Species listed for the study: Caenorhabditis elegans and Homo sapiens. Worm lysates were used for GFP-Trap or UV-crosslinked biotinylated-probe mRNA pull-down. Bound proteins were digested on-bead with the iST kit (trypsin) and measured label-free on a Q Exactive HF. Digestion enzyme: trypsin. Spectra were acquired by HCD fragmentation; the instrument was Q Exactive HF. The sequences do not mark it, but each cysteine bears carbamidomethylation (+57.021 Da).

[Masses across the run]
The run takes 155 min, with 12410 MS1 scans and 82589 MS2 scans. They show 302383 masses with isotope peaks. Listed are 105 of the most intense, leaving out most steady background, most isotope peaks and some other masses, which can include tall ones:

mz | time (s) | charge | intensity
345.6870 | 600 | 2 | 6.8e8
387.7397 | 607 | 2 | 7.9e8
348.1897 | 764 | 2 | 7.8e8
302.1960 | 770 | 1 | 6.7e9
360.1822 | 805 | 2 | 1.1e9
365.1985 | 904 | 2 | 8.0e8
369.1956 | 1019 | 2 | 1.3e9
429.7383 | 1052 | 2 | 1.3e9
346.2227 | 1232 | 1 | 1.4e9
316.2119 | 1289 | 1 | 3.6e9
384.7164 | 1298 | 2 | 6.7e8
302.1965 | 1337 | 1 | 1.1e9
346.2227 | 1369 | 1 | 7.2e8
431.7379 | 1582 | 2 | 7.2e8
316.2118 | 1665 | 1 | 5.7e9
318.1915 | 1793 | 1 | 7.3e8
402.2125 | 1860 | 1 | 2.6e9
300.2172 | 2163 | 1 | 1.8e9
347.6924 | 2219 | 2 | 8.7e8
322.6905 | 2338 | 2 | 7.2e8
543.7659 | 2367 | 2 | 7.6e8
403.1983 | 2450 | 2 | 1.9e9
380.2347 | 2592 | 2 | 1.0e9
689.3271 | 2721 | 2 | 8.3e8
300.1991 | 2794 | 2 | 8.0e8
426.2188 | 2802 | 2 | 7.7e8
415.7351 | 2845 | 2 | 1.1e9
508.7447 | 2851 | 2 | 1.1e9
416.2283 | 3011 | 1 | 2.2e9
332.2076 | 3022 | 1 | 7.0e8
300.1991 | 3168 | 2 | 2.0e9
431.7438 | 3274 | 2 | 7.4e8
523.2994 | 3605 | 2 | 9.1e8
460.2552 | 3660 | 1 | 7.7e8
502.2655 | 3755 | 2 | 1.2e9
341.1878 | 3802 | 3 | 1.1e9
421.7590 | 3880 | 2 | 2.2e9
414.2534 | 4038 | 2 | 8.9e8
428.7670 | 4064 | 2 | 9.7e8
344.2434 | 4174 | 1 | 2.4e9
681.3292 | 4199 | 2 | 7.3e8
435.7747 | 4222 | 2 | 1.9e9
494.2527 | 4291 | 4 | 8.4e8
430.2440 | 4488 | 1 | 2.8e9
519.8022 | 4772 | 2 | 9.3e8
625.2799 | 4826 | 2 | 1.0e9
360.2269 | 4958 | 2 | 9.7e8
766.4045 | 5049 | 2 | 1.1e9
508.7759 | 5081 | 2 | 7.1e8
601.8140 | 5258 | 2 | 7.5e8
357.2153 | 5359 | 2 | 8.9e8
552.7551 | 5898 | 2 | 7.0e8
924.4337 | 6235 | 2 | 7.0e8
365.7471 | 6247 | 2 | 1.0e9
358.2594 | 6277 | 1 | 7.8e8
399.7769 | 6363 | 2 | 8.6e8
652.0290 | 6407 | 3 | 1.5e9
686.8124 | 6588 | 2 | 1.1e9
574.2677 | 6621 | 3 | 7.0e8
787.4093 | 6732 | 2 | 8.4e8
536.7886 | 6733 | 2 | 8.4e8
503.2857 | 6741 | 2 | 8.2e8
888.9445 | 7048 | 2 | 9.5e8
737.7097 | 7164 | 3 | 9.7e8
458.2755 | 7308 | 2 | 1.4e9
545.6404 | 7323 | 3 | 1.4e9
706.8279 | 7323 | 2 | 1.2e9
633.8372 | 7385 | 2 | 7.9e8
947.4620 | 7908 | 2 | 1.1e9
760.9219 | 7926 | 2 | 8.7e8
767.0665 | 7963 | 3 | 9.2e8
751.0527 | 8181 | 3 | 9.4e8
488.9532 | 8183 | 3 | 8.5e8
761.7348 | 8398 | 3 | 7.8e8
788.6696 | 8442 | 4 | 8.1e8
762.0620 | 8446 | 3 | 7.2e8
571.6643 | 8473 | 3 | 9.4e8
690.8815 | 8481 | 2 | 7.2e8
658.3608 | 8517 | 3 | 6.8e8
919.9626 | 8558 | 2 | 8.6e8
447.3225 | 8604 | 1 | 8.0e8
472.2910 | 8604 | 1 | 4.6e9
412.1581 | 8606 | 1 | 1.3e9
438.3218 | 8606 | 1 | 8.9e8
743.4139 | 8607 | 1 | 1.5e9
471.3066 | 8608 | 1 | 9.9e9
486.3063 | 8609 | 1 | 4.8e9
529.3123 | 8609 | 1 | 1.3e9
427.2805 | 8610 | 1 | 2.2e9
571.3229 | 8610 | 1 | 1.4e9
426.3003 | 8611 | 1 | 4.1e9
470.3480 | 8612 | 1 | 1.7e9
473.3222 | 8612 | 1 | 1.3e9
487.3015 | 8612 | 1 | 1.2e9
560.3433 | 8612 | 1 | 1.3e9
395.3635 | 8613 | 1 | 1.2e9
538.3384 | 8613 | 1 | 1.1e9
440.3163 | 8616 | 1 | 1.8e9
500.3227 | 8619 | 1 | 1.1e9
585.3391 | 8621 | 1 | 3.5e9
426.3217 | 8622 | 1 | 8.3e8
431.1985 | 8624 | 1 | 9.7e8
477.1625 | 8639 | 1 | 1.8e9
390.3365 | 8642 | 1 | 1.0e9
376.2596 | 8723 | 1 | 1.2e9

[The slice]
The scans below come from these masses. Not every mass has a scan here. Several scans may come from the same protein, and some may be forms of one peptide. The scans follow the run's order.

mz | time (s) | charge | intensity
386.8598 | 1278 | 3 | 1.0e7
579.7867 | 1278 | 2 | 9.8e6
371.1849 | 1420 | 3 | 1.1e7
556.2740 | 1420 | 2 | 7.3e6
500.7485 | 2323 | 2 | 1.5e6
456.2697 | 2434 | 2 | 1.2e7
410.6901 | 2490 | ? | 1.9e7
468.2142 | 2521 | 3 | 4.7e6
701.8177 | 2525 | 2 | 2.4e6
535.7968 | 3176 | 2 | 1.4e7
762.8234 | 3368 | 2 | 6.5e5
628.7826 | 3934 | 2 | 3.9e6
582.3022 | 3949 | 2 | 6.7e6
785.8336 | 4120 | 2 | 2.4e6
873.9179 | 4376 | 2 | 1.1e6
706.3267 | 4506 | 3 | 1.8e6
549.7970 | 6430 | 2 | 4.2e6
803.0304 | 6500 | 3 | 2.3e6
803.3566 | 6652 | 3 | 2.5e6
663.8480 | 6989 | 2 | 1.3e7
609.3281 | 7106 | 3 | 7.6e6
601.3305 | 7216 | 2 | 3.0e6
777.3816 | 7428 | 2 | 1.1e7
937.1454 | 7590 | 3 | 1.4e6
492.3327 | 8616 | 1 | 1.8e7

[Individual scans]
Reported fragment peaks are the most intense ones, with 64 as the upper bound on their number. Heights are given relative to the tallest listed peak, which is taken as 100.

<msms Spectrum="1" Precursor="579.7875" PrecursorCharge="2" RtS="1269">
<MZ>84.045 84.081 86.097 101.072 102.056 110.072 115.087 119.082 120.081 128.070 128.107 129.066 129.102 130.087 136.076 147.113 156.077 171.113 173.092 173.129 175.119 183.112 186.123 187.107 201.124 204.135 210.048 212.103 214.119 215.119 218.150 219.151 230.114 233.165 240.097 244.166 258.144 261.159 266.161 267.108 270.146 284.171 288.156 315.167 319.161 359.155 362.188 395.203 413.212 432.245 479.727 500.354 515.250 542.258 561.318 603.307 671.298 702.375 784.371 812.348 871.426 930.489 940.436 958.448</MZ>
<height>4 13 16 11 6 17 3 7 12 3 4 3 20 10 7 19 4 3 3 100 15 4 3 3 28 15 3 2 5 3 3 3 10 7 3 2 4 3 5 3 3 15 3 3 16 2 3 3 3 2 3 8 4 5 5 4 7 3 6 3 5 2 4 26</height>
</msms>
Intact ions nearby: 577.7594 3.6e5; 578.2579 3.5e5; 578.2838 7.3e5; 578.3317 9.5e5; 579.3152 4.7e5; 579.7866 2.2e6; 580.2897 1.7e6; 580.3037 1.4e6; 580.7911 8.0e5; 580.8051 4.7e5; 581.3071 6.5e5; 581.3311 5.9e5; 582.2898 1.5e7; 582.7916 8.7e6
Annotated peaks: 147.11 [y(1) +K]; 284.17 [y(2) +H]; 413.21 [y(3) +E]; 542.26 [y(4) +E]; 671.30 [y(5) +E]; 871.43 [y(7) +SL]; 958.45 [y(8) +S]; 479.73 [y(8)^2+]; 201.12 [b(2) +TV]; 288.16 [b(3) +S]; 129.10 [y(1)-18]; 130.09 [y(1)-17]; 266.16 [y(2)-18]; 395.20 [y(3)-18]; 940.44 [y(8)-18]; 183.11 [b(2)-18]; 270.15 [b(3)-18]; 173.13 [a(2)]; 187.11 [internal VS]; 267.11 [internal EH]; 84.05 [imm. E-18]; 84.08 [imm. K-17]; 86.10 [imm. L/I]; 102.06 [imm. E]; 110.07 [imm. H]
Best candidate: TVSSLEEEHK (secure, 99%)

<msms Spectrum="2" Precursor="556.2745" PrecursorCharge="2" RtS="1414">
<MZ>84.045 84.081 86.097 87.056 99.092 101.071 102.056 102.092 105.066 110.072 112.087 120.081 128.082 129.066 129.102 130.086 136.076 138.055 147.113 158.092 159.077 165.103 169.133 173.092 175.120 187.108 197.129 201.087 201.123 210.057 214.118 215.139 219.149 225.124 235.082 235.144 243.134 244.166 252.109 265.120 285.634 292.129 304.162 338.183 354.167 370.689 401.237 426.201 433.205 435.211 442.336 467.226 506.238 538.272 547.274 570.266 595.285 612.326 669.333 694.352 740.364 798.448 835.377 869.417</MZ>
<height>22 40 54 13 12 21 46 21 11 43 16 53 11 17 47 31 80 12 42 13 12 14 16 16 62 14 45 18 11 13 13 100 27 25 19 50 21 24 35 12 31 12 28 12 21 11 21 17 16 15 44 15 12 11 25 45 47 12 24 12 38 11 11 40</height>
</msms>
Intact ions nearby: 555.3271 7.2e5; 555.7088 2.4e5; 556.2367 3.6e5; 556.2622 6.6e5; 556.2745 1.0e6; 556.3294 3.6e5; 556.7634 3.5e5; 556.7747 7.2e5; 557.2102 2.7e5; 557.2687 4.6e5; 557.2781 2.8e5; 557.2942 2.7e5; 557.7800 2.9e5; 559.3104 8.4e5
Annotated peaks: 175.12 [y(1) +R]; 304.16 [y(2) +E]; 433.21 [y(3) +E]; 570.27 [y(4) +H]; 285.63 [y(4)^2+]; 669.33 [y(5) +V]; 740.36 [y(6) +A]; 370.69 [y(6)^2+]; 869.42 [y(7) +E]; 435.21 [y(7)^2+]; 243.13 [b(2) +EI]; 158.09 [y(1)-17]; 426.20 [y(7)-18^2+]; 225.12 [b(2)-18]; 354.17 [b(3)-18]; 102.06 [a(1)]; 215.14 [a(2)]; 547.27 [p-18^2+]; 173.09 [internal EA-28]; 201.09 [internal EA]; 84.05 [imm. E-18]; 86.10 [imm. L/I]; 110.07 [imm. H]; 112.09 [imm. R-17]
Best candidate: EIEAVHEER (secure, 99%)

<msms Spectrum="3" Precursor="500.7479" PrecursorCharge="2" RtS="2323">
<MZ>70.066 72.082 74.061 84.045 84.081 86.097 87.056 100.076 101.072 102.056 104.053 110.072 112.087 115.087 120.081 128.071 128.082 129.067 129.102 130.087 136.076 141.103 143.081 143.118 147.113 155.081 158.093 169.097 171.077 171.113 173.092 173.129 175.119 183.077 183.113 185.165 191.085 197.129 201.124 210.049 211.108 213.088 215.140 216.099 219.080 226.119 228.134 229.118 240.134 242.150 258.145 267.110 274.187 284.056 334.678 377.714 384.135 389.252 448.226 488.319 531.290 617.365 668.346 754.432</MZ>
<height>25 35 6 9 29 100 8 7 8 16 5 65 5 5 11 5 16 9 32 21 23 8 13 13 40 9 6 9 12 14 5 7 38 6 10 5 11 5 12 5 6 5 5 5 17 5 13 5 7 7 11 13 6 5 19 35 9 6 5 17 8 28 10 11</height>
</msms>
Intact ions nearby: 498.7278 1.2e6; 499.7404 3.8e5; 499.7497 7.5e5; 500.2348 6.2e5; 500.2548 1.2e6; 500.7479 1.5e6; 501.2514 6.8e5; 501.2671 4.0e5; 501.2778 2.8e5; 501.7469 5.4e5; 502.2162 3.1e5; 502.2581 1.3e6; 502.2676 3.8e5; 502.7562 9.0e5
Annotated peaks: 175.12 [y(1) +R]; 389.25 [y(3) +IT]; 488.32 [y(4) +V]; 617.37 [y(5) +E]; 754.43 [y(6) +H]; 377.71 [y(6)^2+]; 384.14 [b(3) +DMH]; 158.09 [y(1)-17]; 219.08 [a(2)]; 197.13 [internal IT-18]; 201.12 [internal EV-28]; 211.11 [internal EV-18]; 215.14 [internal IT]; 229.12 [internal EV]; 267.11 [internal HE]; 72.08 [imm. V]; 74.06 [imm. T]; 84.05 [imm. E-18]; 86.10 [imm. L/I]; 102.06 [imm. E]; 104.05 [imm. M]; 110.07 [imm. H]; 112.09 [imm. R-17]
Best candidate: DMHEVITR (probable, 95%)

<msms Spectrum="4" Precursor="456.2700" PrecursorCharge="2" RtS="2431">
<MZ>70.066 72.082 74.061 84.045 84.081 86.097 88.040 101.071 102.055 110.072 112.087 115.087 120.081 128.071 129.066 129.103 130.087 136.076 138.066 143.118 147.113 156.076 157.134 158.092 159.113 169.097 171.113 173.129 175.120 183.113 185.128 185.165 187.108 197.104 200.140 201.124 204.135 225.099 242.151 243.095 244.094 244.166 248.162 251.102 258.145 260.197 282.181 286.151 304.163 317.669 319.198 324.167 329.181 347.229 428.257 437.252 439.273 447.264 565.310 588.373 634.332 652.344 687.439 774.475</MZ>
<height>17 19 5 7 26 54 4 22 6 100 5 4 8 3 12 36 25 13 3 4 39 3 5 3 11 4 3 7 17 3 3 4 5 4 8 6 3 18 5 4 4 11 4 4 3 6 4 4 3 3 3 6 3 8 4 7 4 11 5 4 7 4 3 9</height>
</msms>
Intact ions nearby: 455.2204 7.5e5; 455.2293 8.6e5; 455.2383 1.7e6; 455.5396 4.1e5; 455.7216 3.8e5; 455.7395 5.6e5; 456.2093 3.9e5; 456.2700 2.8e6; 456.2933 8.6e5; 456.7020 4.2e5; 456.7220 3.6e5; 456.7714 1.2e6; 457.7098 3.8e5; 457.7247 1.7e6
Annotated peaks: 147.11 [y(1) +K]; 260.20 [y(2) +L]; 347.23 [y(3) +S]; 588.37 [y(5) +LQ]; 687.44 [y(6) +V]; 774.48 [y(7) +S]; 225.10 [b(2) +HS]; 324.17 [b(3) +V]; 437.25 [b(4) +L]; 565.31 [b(5) +Q]; 652.34 [b(6) +S]; 129.10 [y(1)-18]; 130.09 [y(1)-17]; 634.33 [b(6)-18]; 317.67 [b(6)-18^2+]; 197.10 [a(2)]; 447.26 [p-18^2+]; 159.11 [internal SV-28]; 169.10 [internal SV-18]; 173.13 [internal SL-28]; 183.11 [internal SL-18]; 187.11 [internal SV]; 201.12 [internal SL]; 242.15 [internal LQ]; 329.18 [internal LQS]; 72.08 [imm. V]; 84.05 [imm. Q-17]; 84.08 [imm. K-17]; 86.10 [imm. L/I]; 101.07 [imm. Q]; 110.07 [imm. H]
Best candidate: HSVLQSLK (secure, 99%)

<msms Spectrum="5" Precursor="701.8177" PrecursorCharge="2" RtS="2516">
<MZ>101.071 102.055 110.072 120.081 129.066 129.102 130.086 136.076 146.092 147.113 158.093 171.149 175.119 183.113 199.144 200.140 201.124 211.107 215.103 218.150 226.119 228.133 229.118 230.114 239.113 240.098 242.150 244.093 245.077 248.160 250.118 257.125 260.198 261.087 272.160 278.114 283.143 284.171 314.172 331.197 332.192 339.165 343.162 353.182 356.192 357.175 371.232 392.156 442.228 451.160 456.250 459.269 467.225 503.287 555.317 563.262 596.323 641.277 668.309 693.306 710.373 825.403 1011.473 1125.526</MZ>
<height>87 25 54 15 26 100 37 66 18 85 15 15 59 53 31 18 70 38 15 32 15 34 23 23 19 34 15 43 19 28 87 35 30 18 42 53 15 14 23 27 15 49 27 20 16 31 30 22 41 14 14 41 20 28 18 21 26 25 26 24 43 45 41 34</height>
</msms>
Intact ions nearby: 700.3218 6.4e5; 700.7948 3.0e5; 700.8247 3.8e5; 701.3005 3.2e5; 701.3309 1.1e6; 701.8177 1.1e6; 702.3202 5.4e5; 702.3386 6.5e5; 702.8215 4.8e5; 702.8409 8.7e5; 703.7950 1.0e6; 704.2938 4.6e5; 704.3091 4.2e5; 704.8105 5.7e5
Annotated peaks: 175.12 [y(1) +R]; 459.27 [y(4) +GQV]; 596.32 [y(5) +H]; 710.37 [y(6) +N]; 825.40 [y(7) +D]; 1011.47 [y(8) +W]; 1125.53 [y(9) +N]; 563.26 [y(9)^2+]; 278.11 [b(2) +NY]; 392.16 [b(3) +N]; 158.09 [y(1)-17]; 261.09 [b(2)-17]; 250.12 [a(2)]; 693.31 [p-17^2+]; 101.07 [imm. Q]; 110.07 [imm. H]; 136.08 [imm. Y]
Best candidate: NYNWDNHGQVR (secure, 99%)

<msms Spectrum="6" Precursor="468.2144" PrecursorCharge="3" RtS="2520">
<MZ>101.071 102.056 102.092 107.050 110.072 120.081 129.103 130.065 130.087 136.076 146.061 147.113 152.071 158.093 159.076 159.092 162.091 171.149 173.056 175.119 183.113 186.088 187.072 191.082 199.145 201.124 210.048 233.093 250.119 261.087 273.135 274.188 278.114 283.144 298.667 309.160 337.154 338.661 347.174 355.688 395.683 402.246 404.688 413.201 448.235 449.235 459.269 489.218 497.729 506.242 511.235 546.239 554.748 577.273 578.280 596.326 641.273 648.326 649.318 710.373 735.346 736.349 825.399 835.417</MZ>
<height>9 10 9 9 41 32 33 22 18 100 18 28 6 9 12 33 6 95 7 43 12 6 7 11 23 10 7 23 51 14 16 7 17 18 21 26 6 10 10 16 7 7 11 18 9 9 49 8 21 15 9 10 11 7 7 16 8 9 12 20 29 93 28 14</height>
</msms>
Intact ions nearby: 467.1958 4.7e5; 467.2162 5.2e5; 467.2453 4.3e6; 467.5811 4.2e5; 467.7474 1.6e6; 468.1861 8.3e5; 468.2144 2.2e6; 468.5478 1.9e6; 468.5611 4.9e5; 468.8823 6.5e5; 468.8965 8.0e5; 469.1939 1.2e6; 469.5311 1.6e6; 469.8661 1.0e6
Same neutral mass as scan 5, at another charge and at about the same time. The peaks in common include that scan's b(2), y(1), y(4), y(5), y(6) and y(7).
Annotated peaks: 175.12 [y(1) +R]; 274.19 [y(2) +V]; 402.25 [y(3) +Q]; 459.27 [y(4) +G]; 596.33 [y(5) +H]; 298.67 [y(5)^2+]; 710.37 [y(6) +N]; 355.69 [y(6)^2+]; 825.40 [y(7) +D]; 413.20 [y(7)^2+]; 506.24 [y(8)^2+ +W]; 278.11 [b(2) +NY]; 158.09 [y(1)-17]; 347.17 [y(6)-17^2+]; 404.69 [y(7)-17^2+]; 497.73 [y(8)-17^2+]; 554.75 [y(9)-17^2+]; 261.09 [b(2)-17]; 250.12 [a(2)]; 186.09 [internal GQ]; 101.07 [imm. Q]; 110.07 [imm. H]; 136.08 [imm. Y]; 159.09 [imm. W]
Best candidate: NYNWDNHGQVR (secure, 99%)

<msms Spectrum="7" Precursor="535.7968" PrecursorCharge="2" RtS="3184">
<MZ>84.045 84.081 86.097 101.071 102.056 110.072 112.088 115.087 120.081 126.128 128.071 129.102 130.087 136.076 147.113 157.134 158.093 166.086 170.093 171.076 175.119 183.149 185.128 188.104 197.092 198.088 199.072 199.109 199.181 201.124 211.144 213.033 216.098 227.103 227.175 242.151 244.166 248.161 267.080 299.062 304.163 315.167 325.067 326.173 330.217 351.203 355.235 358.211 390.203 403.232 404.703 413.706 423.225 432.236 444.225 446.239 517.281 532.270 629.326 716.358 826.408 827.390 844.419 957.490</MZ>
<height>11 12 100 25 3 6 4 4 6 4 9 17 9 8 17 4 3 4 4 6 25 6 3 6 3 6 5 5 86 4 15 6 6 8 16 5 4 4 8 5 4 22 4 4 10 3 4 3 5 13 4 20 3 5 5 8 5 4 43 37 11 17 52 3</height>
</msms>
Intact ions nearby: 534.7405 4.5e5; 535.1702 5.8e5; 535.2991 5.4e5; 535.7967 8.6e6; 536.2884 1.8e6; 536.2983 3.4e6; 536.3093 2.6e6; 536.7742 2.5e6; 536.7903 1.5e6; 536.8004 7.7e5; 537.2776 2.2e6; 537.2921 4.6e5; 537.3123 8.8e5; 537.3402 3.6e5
Annotated peaks: 175.12 [y(1) +R]; 304.16 [y(2) +E]; 403.23 [y(3) +V]; 532.27 [y(4) +E]; 629.33 [y(5) +P]; 315.17 [y(5)^2+]; 716.36 [y(6) +S]; 844.42 [y(7) +Q]; 957.49 [y(8) +I]; 227.18 [b(2) +LI]; 355.24 [b(3) +Q]; 158.09 [y(1)-17]; 826.41 [y(7)-18]; 827.39 [y(7)-17]; 413.71 [y(7)-18^2+]; 199.18 [a(2)]; 188.10 [internal QS-28]; 198.09 [internal QS-18]; 199.11 [internal PE-28]; 216.10 [internal QS]; 227.10 [internal PE]; 242.15 [internal IQ]; 326.17 [internal PEV]; 84.05 [imm. E-18]; 86.10 [imm. L/I]; 101.07 [imm. Q]; 102.06 [imm. E]; 112.09 [imm. R-17]
Best candidate: LIQSPEVER (secure, 99%)

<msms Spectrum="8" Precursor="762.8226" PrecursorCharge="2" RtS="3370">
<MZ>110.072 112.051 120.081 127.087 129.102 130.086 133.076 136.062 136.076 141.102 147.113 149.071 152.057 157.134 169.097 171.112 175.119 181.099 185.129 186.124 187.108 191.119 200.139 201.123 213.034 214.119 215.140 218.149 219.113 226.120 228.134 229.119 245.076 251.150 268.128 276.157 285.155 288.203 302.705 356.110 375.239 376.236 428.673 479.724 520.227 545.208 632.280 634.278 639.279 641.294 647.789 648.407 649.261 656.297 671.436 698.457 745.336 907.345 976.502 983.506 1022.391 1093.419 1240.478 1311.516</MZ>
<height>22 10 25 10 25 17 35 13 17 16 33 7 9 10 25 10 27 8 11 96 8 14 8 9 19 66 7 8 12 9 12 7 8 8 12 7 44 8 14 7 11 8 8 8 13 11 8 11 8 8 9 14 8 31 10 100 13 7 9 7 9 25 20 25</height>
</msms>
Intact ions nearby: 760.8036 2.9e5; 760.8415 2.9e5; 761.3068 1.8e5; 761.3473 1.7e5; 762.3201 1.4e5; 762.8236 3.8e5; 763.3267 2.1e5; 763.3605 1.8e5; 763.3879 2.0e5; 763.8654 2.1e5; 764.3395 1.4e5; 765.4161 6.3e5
Annotated peaks: 147.11 [y(1) +K]; 276.16 [y(2) +E]; 520.23 [y(4) +DE]; 649.26 [y(5) +E]; 907.35 [y(7) +EE]; 1022.39 [y(8) +D]; 1093.42 [y(9) +A]; 1240.48 [y(10) +F]; 1311.52 [y(11) +A]; 214.12 [b(2) +NV]; 285.16 [b(3) +A]; 129.10 [y(1)-18]; 130.09 [y(1)-17]; 268.13 [b(3)-17]; 186.12 [a(2)]; 120.08 [imm. F]
Best candidate: NVAFADEEEDEEK (secure, 99%)

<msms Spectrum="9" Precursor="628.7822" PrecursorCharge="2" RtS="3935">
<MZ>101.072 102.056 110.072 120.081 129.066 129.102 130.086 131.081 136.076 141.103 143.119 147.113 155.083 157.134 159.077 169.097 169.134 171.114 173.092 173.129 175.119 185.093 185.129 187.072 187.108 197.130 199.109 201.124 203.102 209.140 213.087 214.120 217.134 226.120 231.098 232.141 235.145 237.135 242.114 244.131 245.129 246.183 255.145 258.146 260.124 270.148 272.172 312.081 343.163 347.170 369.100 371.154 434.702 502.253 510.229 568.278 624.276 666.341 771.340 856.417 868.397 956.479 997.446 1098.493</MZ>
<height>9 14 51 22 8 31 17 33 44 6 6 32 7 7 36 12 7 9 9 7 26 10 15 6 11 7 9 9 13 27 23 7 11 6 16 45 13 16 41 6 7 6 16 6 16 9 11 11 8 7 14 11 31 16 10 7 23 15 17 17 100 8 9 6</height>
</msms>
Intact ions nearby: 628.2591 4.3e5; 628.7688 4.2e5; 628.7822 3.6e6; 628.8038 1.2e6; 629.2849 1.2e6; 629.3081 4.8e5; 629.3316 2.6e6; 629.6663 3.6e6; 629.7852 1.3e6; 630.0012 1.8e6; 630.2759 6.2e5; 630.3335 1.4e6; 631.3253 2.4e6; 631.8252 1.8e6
Annotated peaks: 175.12 [y(1) +R]; 232.14 [y(2) +G]; 347.17 [y(3) +N[+0.9840]]; 510.23 [y(4) +Y]; 624.28 [y(5) +N]; 771.34 [y(6) +F]; 868.40 [y(7) +P]; 434.70 [y(7)^2+]; 997.45 [y(8) +E]; 1098.49 [y(9) +T]; 159.08 [b(2) +SA]; 260.12 [b(3) +T]; 242.11 [b(3)-18]; 371.15 [b(4)-18]; 131.08 [a(2)]; 155.08 [internal AT-18]; 173.09 [internal AT]; 203.10 [internal TE-28]; 213.09 [internal TE-18]; 217.13 [internal PF-28]; 231.10 [internal TE]; 245.13 [internal PF]; 102.06 [imm. E]; 120.08 [imm. F]; 136.08 [imm. Y]
Best candidate: SATEPFNYN[+0.9840]GR (secure, 99%)

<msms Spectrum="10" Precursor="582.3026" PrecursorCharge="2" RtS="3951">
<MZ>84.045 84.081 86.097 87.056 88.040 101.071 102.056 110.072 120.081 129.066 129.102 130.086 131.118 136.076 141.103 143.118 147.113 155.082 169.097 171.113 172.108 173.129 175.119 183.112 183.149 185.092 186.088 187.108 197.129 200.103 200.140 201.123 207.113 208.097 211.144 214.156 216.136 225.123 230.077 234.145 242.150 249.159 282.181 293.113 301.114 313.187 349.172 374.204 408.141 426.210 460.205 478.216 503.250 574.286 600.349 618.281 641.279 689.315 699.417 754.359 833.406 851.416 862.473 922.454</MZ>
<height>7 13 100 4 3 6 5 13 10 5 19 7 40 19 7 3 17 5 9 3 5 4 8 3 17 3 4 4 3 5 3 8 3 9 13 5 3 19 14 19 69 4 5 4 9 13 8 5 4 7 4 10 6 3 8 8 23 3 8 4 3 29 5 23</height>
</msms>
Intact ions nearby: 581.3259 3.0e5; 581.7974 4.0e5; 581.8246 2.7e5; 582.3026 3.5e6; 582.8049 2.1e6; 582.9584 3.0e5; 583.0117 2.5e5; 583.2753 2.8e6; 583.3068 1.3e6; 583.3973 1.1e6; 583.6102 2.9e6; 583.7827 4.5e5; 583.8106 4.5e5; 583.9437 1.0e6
Annotated peaks: 147.11 [y(1) +K]; 234.15 [y(2) +S]; 349.17 [y(3) +D]; 478.22 [y(4) +E]; 641.28 [y(5) +Y]; 754.36 [y(6) +I]; 851.42 [y(7) +P]; 426.21 [y(7)^2+]; 922.45 [y(8) +A]; 242.15 [b(2) +LQ]; 313.19 [b(3) +A]; 129.10 [y(1)-18]; 130.09 [y(1)-17]; 216.14 [y(2)-18]; 460.21 [y(4)-18]; 833.41 [y(7)-18]; 225.12 [b(2)-17]; 214.16 [a(2)]; 141.10 [internal AP-28]; 169.10 [internal AP]; 172.11 [internal QA-28]; 183.15 [internal PI-28]; 200.10 [internal QA]; 211.14 [internal PI]; 282.18 [internal API]; 293.11 [internal YE]; 408.14 [internal YED]; 503.25 [internal PIYE]; 618.28 [internal PIYED]; 84.05 [imm. E-18]; 84.08 [imm. K-17]; 86.10 [imm. L/I]; 88.04 [imm. D]; 101.07 [imm. Q]; 102.06 [imm. E]; 136.08 [imm. Y]
Best candidate: LQAPIYEDSK (secure, 99%)

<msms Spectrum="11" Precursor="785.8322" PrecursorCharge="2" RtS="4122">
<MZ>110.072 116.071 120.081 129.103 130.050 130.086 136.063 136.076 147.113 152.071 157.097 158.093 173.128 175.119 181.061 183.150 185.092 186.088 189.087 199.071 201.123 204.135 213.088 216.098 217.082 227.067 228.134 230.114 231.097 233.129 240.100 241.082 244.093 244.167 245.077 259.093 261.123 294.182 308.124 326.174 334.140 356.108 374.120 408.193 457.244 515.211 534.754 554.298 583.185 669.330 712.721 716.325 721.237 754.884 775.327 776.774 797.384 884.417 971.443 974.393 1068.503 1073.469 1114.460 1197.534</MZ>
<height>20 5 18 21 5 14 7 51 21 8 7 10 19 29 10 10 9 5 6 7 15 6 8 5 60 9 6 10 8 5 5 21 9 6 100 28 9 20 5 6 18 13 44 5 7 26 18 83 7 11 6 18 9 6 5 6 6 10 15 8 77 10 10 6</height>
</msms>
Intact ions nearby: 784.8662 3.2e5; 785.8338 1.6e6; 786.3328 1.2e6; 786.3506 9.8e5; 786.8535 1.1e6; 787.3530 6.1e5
Annotated peaks: 147.11 [y(1) +K]; 294.18 [y(2) +F]; 457.24 [y(3) +Y]; 554.30 [y(4) +P]; 669.33 [y(5) +D]; 797.38 [y(6) +Q]; 884.42 [y(7) +S]; 971.44 [y(8) +S]; 1068.50 [y(9) +P]; 534.75 [y(9)^2+]; 1197.53 [y(10) +E]; 245.08 [b(2) +DE]; 374.12 [b(3) +E]; 129.10 [y(1)-18]; 130.09 [y(1)-17]; 227.07 [b(2)-18]; 356.11 [b(3)-18]; 217.08 [a(2)]; 157.10 [internal PS-28]; 185.09 [internal PS]; 213.09 [internal DP]; 216.10 [internal SQ]; 231.10 [internal EE-28]; 233.13 [internal PY-28]; 241.08 [internal EE-18]; 244.09 [internal QD]; 259.09 [internal EE]; 261.12 [internal PY]; 408.19 [internal PYF]; 515.21 [internal PSSQD]; 120.08 [imm. F]; 136.08 [imm. Y]
Best candidate: DEEEPSSQDPYFK (secure, 99%)

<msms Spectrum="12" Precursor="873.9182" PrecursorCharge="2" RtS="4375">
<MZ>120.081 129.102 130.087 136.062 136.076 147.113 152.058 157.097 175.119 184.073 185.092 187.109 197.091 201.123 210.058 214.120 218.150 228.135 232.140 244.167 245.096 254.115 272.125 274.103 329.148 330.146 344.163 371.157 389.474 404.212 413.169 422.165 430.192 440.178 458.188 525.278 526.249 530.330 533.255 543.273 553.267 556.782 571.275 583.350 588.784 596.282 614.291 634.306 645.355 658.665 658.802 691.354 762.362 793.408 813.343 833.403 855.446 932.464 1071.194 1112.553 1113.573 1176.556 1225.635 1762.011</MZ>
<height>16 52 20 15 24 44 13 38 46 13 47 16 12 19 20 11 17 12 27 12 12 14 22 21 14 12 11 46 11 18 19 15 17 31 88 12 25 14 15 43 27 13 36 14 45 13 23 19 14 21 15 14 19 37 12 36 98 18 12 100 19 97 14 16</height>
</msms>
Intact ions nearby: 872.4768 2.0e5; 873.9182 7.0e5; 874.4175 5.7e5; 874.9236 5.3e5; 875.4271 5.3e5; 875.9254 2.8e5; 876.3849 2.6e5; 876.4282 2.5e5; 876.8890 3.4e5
Annotated peaks: 147.11 [y(1) +K]; 218.15 [y(2) +A]; 404.21 [y(4) +GE]; 533.26 [y(5) +E]; 634.31 [y(6) +T]; 762.36 [y(7) +Q]; 833.40 [y(8) +A]; 932.46 [y(9) +V]; 1176.56 [y(11) +PM[+15.9949]]; 588.78 [y(11)^2+]; 185.09 [b(2) +SP]; 272.13 [b(3) +S]; 329.15 [b(4) +G]; 458.19 [b(5) +E]; 571.28 [b(6) +L]; 129.10 [y(1)-18]; 130.09 [y(1)-17]; 201.12 [y(2)-17]; 1112.55 [y(11)-64]; 556.78 [y(11)-64^2+]; 1225.64 [y(12)-64]; 254.12 [b(3)-18]; 440.18 [b(5)-18]; 553.27 [b(6)-18]; 157.10 [a(2)]; 430.19 [a(5)]; 245.10 [internal PM[+15.9949]]; 274.10 [internal SGE]; 344.16 [internal PM[+15.9949]V]; 371.16 [internal PSGE]
Best candidate: SPSGELPM[+15.9949]VAQTEGEAK (probable, 90%); else SPSGELP[+15.9949]MVAQTEGEAK (outside chance, 10%)
Same sequence; the site is what is uncertain.

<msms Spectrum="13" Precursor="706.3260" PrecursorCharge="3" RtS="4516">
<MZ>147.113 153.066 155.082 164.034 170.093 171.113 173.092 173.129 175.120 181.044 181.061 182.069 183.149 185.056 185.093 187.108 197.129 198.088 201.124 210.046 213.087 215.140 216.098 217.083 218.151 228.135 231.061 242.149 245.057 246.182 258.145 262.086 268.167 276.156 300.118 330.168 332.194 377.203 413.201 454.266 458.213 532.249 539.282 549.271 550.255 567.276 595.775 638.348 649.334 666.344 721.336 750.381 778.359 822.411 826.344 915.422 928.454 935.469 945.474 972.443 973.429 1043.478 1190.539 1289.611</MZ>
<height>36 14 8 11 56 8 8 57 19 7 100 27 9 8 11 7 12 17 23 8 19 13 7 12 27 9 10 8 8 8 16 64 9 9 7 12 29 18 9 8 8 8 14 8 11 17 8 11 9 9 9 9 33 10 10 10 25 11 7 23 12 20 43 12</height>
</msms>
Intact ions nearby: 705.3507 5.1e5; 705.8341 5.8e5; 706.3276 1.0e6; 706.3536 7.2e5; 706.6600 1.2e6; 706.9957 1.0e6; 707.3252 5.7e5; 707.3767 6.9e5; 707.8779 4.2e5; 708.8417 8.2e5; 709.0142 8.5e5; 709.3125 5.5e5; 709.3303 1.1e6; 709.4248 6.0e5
Annotated peaks: 147.11 [y(1) +K]; 218.15 [y(2) +A]; 721.34 [y(7)]; 778.36 [y(8) +G]; 915.42 [y(9) +H]; 458.21 [y(9)^2+]; 972.44 [y(10) +G]; 1043.48 [y(11) +A]; 1190.54 [y(12) +F]; 595.78 [y(12)^2+]; 1289.61 [y(13) +V]; 750.38 [y(15)^2+ +PL]; 822.41 [y(17)^2+ +SG]; 928.45 [y(19)^2+ +PD]; 262.09 [b(2) +NM[+15.9949]]; 201.12 [y(2)-17]; 330.17 [y(3)-17]; 198.09 [b(2)-64]; 245.06 [b(2)-17]; 268.17 [internal GPL]; 300.12 [internal PDS]; 567.28 [internal PDSGPL]
Best candidate: NM[+15.9949]PDSGPLVFAGHGSSAEEAK (secure, 99%)

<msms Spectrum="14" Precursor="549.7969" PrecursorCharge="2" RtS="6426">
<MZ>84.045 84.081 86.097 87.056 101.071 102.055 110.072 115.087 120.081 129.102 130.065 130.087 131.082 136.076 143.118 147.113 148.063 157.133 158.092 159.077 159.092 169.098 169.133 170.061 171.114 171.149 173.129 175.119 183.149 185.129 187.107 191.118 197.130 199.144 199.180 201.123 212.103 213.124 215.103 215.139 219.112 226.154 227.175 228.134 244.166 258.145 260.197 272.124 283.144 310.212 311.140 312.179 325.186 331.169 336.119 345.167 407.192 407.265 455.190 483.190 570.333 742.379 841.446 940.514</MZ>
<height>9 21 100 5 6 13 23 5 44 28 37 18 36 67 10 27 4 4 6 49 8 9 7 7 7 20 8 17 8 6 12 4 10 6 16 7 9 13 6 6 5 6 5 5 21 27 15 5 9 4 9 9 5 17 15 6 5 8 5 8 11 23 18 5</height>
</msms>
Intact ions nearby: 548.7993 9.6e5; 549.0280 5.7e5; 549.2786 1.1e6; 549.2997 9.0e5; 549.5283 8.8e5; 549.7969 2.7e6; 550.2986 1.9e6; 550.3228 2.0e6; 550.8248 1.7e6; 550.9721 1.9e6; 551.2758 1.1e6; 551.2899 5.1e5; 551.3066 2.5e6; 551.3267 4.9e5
Annotated peaks: 147.11 [y(1) +K]; 260.20 [y(2) +L]; 407.27 [y(3) +F]; 570.33 [y(4) +Y]; 742.38 [y(6) +GD]; 841.45 [y(7) +V]; 940.51 [y(8) +V]; 159.08 [b(2) +SA]; 258.15 [b(3) +V]; 129.10 [y(1)-18]; 130.09 [y(1)-17]; 131.08 [a(2)]; 143.12 [internal AV-28]; 171.11 [internal AV]; 171.15 [internal VV-28]; 199.14 [internal VV]; 272.12 [internal VGD]; 283.14 [internal YF-28]; 311.14 [internal YF]; 336.12 [internal GDY]; 483.19 [internal GDYF]; 84.08 [imm. K-17]; 86.10 [imm. L/I]; 120.08 [imm. F]; 136.08 [imm. Y]
Best candidate: SAVVGDYFLK (secure, 99%)

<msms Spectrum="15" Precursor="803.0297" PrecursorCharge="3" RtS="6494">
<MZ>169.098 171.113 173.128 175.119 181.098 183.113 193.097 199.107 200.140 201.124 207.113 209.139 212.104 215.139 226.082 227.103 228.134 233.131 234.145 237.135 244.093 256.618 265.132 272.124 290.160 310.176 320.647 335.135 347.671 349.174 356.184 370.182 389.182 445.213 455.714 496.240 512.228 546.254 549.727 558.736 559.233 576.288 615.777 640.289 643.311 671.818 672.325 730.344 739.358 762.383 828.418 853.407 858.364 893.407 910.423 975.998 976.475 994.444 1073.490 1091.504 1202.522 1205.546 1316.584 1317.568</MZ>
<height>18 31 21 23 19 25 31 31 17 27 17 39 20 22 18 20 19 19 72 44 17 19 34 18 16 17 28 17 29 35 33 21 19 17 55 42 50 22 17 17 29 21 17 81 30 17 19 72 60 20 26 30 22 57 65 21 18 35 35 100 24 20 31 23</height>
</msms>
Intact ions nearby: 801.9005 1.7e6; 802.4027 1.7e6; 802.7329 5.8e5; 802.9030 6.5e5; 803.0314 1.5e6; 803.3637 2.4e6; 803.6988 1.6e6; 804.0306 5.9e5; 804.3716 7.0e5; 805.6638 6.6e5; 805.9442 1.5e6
Annotated peaks: 234.15 [y(2) +SK]; 349.17 [y(3) +D]; 496.24 [y(4) +F]; 643.31 [y(5) +F]; 730.34 [y(6) +S]; 893.41 [y(7) +Y]; 994.44 [y(8) +T]; 1091.50 [y(9) +P]; 546.25 [y(9)^2+]; 1205.55 [y(10) +N]; 237.14 [b(2) +HV]; 512.23 [b(5) +AGM[+15.9949]]; 256.62 [b(5)^2+]; 640.29 [b(6) +Q]; 320.65 [b(6)^2+]; 739.36 [b(7) +V]; 370.18 [b(7)^2+]; 853.41 [b(8) +N]; 910.42 [b(9) +G]; 455.71 [b(9)^2+]; 1073.49 [b(10) +Y]; 1202.52 [b(11) +E]; 1316.58 [b(12) +N]; 1317.57 [y(11)-17]; 290.16 [b(3)-18]; 576.29 [b(6)-64]; 209.14 [a(2)]; 171.11 [internal VA]; 181.10 [internal PT-18]; 199.11 [internal PT]; 200.14 [internal QV-28]; 212.10 [internal NP]; 226.08 [internal EN-18]; 228.13 [internal QV]; 244.09 [internal EN]; 335.14 [internal NGY]
Best candidate: HVAGM[+15.9949]QVNGYENPTYSFFDSK (secure, 99%)

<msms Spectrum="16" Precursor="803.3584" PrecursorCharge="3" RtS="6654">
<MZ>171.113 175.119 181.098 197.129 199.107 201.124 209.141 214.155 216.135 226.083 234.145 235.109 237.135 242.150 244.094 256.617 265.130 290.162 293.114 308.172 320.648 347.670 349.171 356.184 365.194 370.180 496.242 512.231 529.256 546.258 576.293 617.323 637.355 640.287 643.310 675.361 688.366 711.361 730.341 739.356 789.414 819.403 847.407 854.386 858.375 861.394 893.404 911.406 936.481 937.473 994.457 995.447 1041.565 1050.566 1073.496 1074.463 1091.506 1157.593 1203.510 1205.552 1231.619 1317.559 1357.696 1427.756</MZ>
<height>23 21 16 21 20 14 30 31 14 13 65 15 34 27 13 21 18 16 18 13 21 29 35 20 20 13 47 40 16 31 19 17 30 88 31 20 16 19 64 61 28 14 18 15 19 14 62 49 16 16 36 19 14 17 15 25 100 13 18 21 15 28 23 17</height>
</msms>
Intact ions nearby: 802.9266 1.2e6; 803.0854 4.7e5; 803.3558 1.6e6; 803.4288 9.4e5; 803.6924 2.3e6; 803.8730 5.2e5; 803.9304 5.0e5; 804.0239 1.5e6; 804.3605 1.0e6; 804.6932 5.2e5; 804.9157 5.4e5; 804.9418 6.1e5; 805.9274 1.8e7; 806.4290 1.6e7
Relative to scan 15, the neutral mass is about 0.99 Da heavier. The peaks in common include that scan's y(4), y(5), y(6), y(7), y(8), y(9), y(9)^2+ and y(10). Moved by the same mass: scan 15's b(8) to 854.39, b(9) to 911.41, b(10) to 1074.46, b(11) to 1203.51, b(12) to 1317.56.
Annotated peaks: 234.15 [y(2) +SK]; 349.17 [y(3) +D]; 496.24 [y(4) +F]; 643.31 [y(5) +F]; 730.34 [y(6) +S]; 893.40 [y(7) +Y]; 994.46 [y(8) +T]; 1091.51 [y(9) +P]; 546.26 [y(9)^2+]; 1205.55 [y(10) +N]; 237.14 [b(2) +HV]; 308.17 [b(3) +A]; 365.19 [b(4) +G]; 512.23 [b(5) +M[+15.9949]]; 256.62 [b(5)^2+]; 640.29 [b(6) +Q]; 320.65 [b(6)^2+]; 739.36 [b(7) +V]; 370.18 [b(7)^2+]; 854.39 [b(8) +N[+0.9840]]; 911.41 [b(9) +G]; 1074.46 [b(10) +Y]; 1203.51 [b(11) +E]; 1317.56 [b(12) +N]; 216.14 [y(2)-18]; 1073.50 [y(9)-18]; 290.16 [b(3)-18]; 576.29 [b(6)-64]; 675.36 [b(7)-64]; 847.41 [b(9)-64]; 209.14 [a(2)]; 711.36 [a(7)]; 171.11 [internal VA]; 181.10 [internal PT-18]; 199.11 [internal PT]; 226.08 [internal EN-18]; 235.11 [internal SF]; 244.09 [internal EN]; 293.11 [internal YE]
Best candidate: HVAGM[+15.9949]QVN[+0.9840]GYENPTYSFFDSK (secure, 99%)

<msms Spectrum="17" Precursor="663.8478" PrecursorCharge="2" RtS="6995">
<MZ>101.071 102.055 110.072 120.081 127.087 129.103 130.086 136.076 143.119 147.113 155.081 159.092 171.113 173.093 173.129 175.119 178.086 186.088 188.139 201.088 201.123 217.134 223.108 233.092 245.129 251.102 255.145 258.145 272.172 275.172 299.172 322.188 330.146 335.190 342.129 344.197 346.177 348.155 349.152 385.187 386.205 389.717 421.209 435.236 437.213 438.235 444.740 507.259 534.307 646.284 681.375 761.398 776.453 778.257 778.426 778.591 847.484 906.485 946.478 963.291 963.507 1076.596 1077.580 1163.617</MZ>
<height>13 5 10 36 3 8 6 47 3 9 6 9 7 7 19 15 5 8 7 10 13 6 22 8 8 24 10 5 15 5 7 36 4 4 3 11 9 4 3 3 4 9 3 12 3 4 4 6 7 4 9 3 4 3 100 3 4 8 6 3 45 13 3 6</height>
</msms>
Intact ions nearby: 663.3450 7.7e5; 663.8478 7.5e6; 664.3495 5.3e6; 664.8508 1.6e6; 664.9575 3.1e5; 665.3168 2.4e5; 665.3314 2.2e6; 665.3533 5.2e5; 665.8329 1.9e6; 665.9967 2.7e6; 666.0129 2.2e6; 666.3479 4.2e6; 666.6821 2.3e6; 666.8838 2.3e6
Annotated peaks: 147.11 [y(1) +K]; 335.19 [y(3) +ST]; 776.45 [y(7)]; 847.48 [y(8) +A]; 201.09 [b(2) +EA]; 348.16 [b(3) +F]; 129.10 [y(1)-18]; 130.09 [y(1)-17]; 330.15 [b(3)-18]; 102.06 [a(1)]; 173.09 [a(2)]; 120.08 [imm. F]
Best candidate: EAFMALNTLSTK as its M+1 isotope (uncertain, 55%)

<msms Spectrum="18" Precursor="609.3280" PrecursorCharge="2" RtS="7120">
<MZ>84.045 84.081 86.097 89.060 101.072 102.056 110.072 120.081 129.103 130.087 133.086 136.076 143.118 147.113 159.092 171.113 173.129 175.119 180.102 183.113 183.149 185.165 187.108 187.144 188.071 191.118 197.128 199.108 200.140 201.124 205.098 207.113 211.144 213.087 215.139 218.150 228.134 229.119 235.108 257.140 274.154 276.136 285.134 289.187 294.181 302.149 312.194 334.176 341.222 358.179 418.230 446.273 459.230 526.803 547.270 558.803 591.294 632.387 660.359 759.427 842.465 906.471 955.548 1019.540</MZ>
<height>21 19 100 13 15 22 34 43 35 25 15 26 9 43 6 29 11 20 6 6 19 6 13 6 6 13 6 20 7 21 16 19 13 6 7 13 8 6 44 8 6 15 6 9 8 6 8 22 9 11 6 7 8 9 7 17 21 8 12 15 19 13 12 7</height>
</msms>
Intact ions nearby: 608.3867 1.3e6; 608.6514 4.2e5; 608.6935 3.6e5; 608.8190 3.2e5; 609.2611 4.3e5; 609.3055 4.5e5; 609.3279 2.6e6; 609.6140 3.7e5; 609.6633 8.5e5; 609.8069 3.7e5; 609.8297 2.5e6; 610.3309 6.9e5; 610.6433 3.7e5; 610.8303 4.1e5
Annotated peaks: 147.11 [y(1) +K]; 218.15 [y(2) +A]; 289.19 [y(3) +A]; 418.23 [y(4) +E]; 547.27 [y(5) +E]; 660.36 [y(6) +L]; 759.43 [y(7) +V]; 906.47 [y(8) +M[+15.9949]]; 1019.54 [y(9) +L]; 558.80 [y(10)^2+ +P]; 199.11 [b(2) +TP]; 312.19 [b(3) +L]; 459.23 [b(4) +M[+15.9949]]; 129.10 [y(1)-18]; 130.09 [y(1)-17]; 200.14 [y(2)-18]; 201.12 [y(2)-17]; 842.47 [y(8)-64]; 955.55 [y(9)-64]; 526.80 [y(10)-64^2+]; 294.18 [b(3)-18]; 171.11 [a(2)]; 358.18 [internal PLM[+15.9949]]; 84.05 [imm. E-18]; 84.08 [imm. K-17]; 86.10 [imm. L/I]; 102.06 [imm. E]
Best candidate: TPLM[+15.9949]VLEEAAK (secure, 99%)

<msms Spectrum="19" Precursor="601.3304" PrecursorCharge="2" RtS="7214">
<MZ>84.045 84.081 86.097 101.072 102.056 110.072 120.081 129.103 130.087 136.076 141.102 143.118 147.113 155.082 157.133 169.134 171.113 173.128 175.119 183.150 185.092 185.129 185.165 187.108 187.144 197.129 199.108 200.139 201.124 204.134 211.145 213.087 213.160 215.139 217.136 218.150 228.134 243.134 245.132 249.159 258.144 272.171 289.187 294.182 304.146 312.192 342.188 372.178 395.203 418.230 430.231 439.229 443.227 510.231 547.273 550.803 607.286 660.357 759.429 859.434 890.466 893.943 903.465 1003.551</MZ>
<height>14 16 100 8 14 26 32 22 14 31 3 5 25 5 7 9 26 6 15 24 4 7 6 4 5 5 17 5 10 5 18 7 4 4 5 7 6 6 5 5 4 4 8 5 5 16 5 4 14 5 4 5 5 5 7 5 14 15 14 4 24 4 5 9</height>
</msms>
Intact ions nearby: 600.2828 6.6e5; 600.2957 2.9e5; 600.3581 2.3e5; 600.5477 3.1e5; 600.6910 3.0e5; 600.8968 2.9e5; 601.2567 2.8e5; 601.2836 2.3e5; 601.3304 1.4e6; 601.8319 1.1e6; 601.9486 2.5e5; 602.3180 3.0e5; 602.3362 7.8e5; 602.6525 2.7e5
Relative to scan 18, this peptide measures about 16.00 Da lighter. The peaks in common include that scan's b(3), y(1), y(2), y(3), y(4), y(5), y(6) and y(7). Shifted by that mass, divided by the ion's charge: scan 18's y(8) to 890.47, y(9) to 1003.55, y(10)^2+ to 550.80.
Annotated peaks: 147.11 [y(1) +K]; 218.15 [y(2) +A]; 289.19 [y(3) +A]; 418.23 [y(4) +E]; 547.27 [y(5) +E]; 660.36 [y(6) +L]; 759.43 [y(7) +V]; 890.47 [y(8) +M]; 1003.55 [y(9) +L]; 550.80 [y(10)^2+ +P]; 199.11 [b(2) +TP]; 312.19 [b(3) +L]; 129.10 [y(1)-18]; 130.09 [y(1)-17]; 200.14 [y(2)-18]; 201.12 [y(2)-17]; 294.18 [b(3)-18]; 171.11 [a(2)]; 183.15 [internal PL-28]; 185.17 [internal VL-28]; 211.15 [internal PL]; 213.16 [internal VL]; 215.14 [internal LE-28]; 217.14 [internal LM-28]; 243.13 [internal LE]; 245.13 [internal LM]; 342.19 [internal PLM]; 372.18 [internal LEE]; 84.05 [imm. E-18]; 84.08 [imm. K-17]; 86.10 [imm. L/I]; 102.06 [imm. E]
Best candidate: TPLMVLEEAAK (secure, 99%)

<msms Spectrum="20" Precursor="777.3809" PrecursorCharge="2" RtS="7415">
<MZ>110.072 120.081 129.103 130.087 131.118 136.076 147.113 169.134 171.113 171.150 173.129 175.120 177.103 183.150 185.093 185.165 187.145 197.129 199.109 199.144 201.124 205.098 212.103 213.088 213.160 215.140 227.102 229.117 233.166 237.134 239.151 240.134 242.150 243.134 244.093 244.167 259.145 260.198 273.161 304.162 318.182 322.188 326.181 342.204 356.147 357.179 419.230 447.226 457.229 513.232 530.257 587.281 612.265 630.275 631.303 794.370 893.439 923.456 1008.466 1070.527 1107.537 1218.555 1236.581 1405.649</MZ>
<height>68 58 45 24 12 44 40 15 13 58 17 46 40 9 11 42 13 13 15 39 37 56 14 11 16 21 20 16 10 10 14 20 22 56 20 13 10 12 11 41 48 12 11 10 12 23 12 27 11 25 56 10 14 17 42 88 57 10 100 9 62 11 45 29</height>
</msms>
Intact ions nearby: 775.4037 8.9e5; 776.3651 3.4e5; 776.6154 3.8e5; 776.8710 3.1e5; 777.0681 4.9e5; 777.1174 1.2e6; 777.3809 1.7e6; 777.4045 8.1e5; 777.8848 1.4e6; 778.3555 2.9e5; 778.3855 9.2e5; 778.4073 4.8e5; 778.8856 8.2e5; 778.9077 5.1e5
Annotated peaks: 175.12 [y(1) +R]; 304.16 [y(2) +E]; 530.26 [y(4) +PE]; 631.30 [y(5) +T]; 794.37 [y(6) +Y]; 893.44 [y(7) +V]; 1008.47 [y(8) +D]; 1107.54 [y(9) +V]; 1236.58 [y(10) +E]; 205.10 [b(2) +GF]; 318.18 [b(3) +I]; 447.23 [b(4) +E]; 923.46 [b(8)]; 513.23 [y(4)-17]; 177.10 [a(2)]; 419.23 [a(4)]; 171.11 [internal TP-28]; 199.11 [internal TP]; 201.12 [internal EV-28]; 215.14 [internal IE-28]; 227.10 [internal PE]; 229.12 [internal EV]; 243.13 [internal IE]; 342.20 [internal IEV]; 356.15 [internal PEE]; 457.23 [internal IEVD]; 120.08 [imm. F]; 136.08 [imm. Y]
Best candidate: GFIEVDVYTPEER (secure, 99%)

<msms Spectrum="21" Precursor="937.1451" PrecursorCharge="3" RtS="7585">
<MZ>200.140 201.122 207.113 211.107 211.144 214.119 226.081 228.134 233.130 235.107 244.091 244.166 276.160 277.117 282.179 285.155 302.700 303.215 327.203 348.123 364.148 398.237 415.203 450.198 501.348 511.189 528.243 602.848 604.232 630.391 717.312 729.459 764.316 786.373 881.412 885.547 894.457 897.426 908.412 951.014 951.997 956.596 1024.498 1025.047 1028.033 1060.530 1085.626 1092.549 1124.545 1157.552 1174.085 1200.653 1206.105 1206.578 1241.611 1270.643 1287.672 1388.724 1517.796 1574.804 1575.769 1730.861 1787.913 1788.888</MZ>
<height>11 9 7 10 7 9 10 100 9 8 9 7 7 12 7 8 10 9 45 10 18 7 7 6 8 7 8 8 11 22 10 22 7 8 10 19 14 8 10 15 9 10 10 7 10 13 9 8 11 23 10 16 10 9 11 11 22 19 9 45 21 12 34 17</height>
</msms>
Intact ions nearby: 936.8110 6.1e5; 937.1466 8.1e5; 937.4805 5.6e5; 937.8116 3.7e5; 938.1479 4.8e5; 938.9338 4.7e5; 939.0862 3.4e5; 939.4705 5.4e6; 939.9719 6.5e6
Annotated peaks: 303.22 [y(2) +RK]; 501.35 [y(4) +VV]; 630.39 [y(5) +E]; 729.46 [y(6) +V]; 885.55 [y(8) +GV]; 956.60 [y(9) +A]; 1085.63 [y(10) +E]; 1200.65 [y(11) +D]; 1287.67 [y(12) +S]; 1388.72 [y(13) +T]; 1517.80 [y(14) +E]; 1574.80 [y(15) +G]; 1730.86 [y(17) +GV]; 1787.91 [y(18) +G]; 894.46 [y(18)^2+]; 951.01 [y(19)^2+ +I]; 1124.55 [y(22)^2+ +EAM[+15.9949]]; 1206.11 [y(23)^2+ +Y]; 1241.61 [y(24)^2+ +A]; 228.13 [b(2) +IN]; 327.20 [b(3) +V]; 398.24 [b(4) +A]; 908.41 [b(8)]; 1270.64 [y(12)-17]; 1092.55 [y(22)-64^2+]; 1174.09 [y(23)-64^2+]; 211.11 [b(2)-17]; 1060.53 [b(10)-18]; 200.14 [a(2)]; 207.11 [internal AY-28]; 214.12 [internal NV]; 235.11 [internal AY]; 285.16 [internal NVA]; 348.12 [internal EAM[+15.9949]]; 364.15 [internal AYE]
Best candidate: INVAYEAM[+15.9949]IGGVGETSDEAGVVEVVRK as its M+1 isotope (secure, 99%)

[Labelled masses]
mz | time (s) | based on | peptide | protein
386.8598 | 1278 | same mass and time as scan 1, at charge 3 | TVSSLEEEHK | apl-1
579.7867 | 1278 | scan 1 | TVSSLEEEHK | apl-1
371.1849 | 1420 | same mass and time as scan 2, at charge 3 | EIEAVHEER | apl-1
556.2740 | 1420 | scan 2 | EIEAVHEER | apl-1
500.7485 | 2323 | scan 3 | DMHEVITR | gars-1
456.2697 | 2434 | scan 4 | HSVLQSLK | apl-1
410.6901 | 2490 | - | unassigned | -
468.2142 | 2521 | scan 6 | NYNWDNHGQVR | pqn-83
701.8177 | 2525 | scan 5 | NYNWDNHGQVR | pqn-83
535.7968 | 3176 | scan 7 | LIQSPEVER | apl-1
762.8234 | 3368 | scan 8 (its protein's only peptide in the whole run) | NVAFADEEEDEEK | pmk-1 (rests on one peptide)
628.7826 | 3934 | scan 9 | SATEPFNYN[+0.9840]GR | pqn-83
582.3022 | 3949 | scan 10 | LQAPIYEDSK | rde-4
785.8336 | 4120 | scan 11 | DEEEPSSQDPYFK | apl-1
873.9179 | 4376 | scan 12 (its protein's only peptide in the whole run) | SPSGELPM[+15.9949]VAQTEGEAK (site uncertain) | mtx-1 (rests on one peptide)
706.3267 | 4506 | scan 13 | NM[+15.9949]PDSGPLVFAGHGSSAEEAK | rde-4
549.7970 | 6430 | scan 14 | SAVVGDYFLK | Alanine--glyoxylate aminotransferase 2, mitochondrial (O02158)
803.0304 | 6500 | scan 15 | HVAGM[+15.9949]QVNGYENPTYSFFDSK | apl-1
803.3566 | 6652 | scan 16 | HVAGM[+15.9949]QVN[+0.9840]GYENPTYSFFDSK | apl-1
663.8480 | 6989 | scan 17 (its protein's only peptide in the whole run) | EAFMALNTLSTK as its M+1 isotope (uncertain) | mtx-1, if the peptide is right (rests on one peptide)
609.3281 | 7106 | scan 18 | TPLM[+15.9949]VLEEAAK | rde-4
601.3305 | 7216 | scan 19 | TPLMVLEEAAK | rde-4
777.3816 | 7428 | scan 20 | GFIEVDVYTPEER | apl-1
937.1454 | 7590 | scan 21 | INVAYEAM[+15.9949]IGGVGETSDEAGVVEVVRK as its M+1 isotope | ipgm-1
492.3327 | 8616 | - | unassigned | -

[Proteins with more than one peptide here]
- Scans 1, 2, 4, 7, 11, 15, 16 and 20: 7 peptides of Amyloid-beta-like protein (apl-1, Q10651). These scans cover residues 234-246, 311-320, 325-333, 363-370, 606-614 and 652-685 of its 686 residues.
- Scans 5, 6 and 9: 2 peptides of CX domain-containing protein (pqn-83, Q9U2K1). These scans cover residues 161-182 of its 395 residues.
- Scans 10, 13, 18 and 19: 3 peptides of DRBM domain-containing protein (rde-4, G5EBF5). These scans cover residues 43-53, 183-192 and 347-367 of its 385 residues.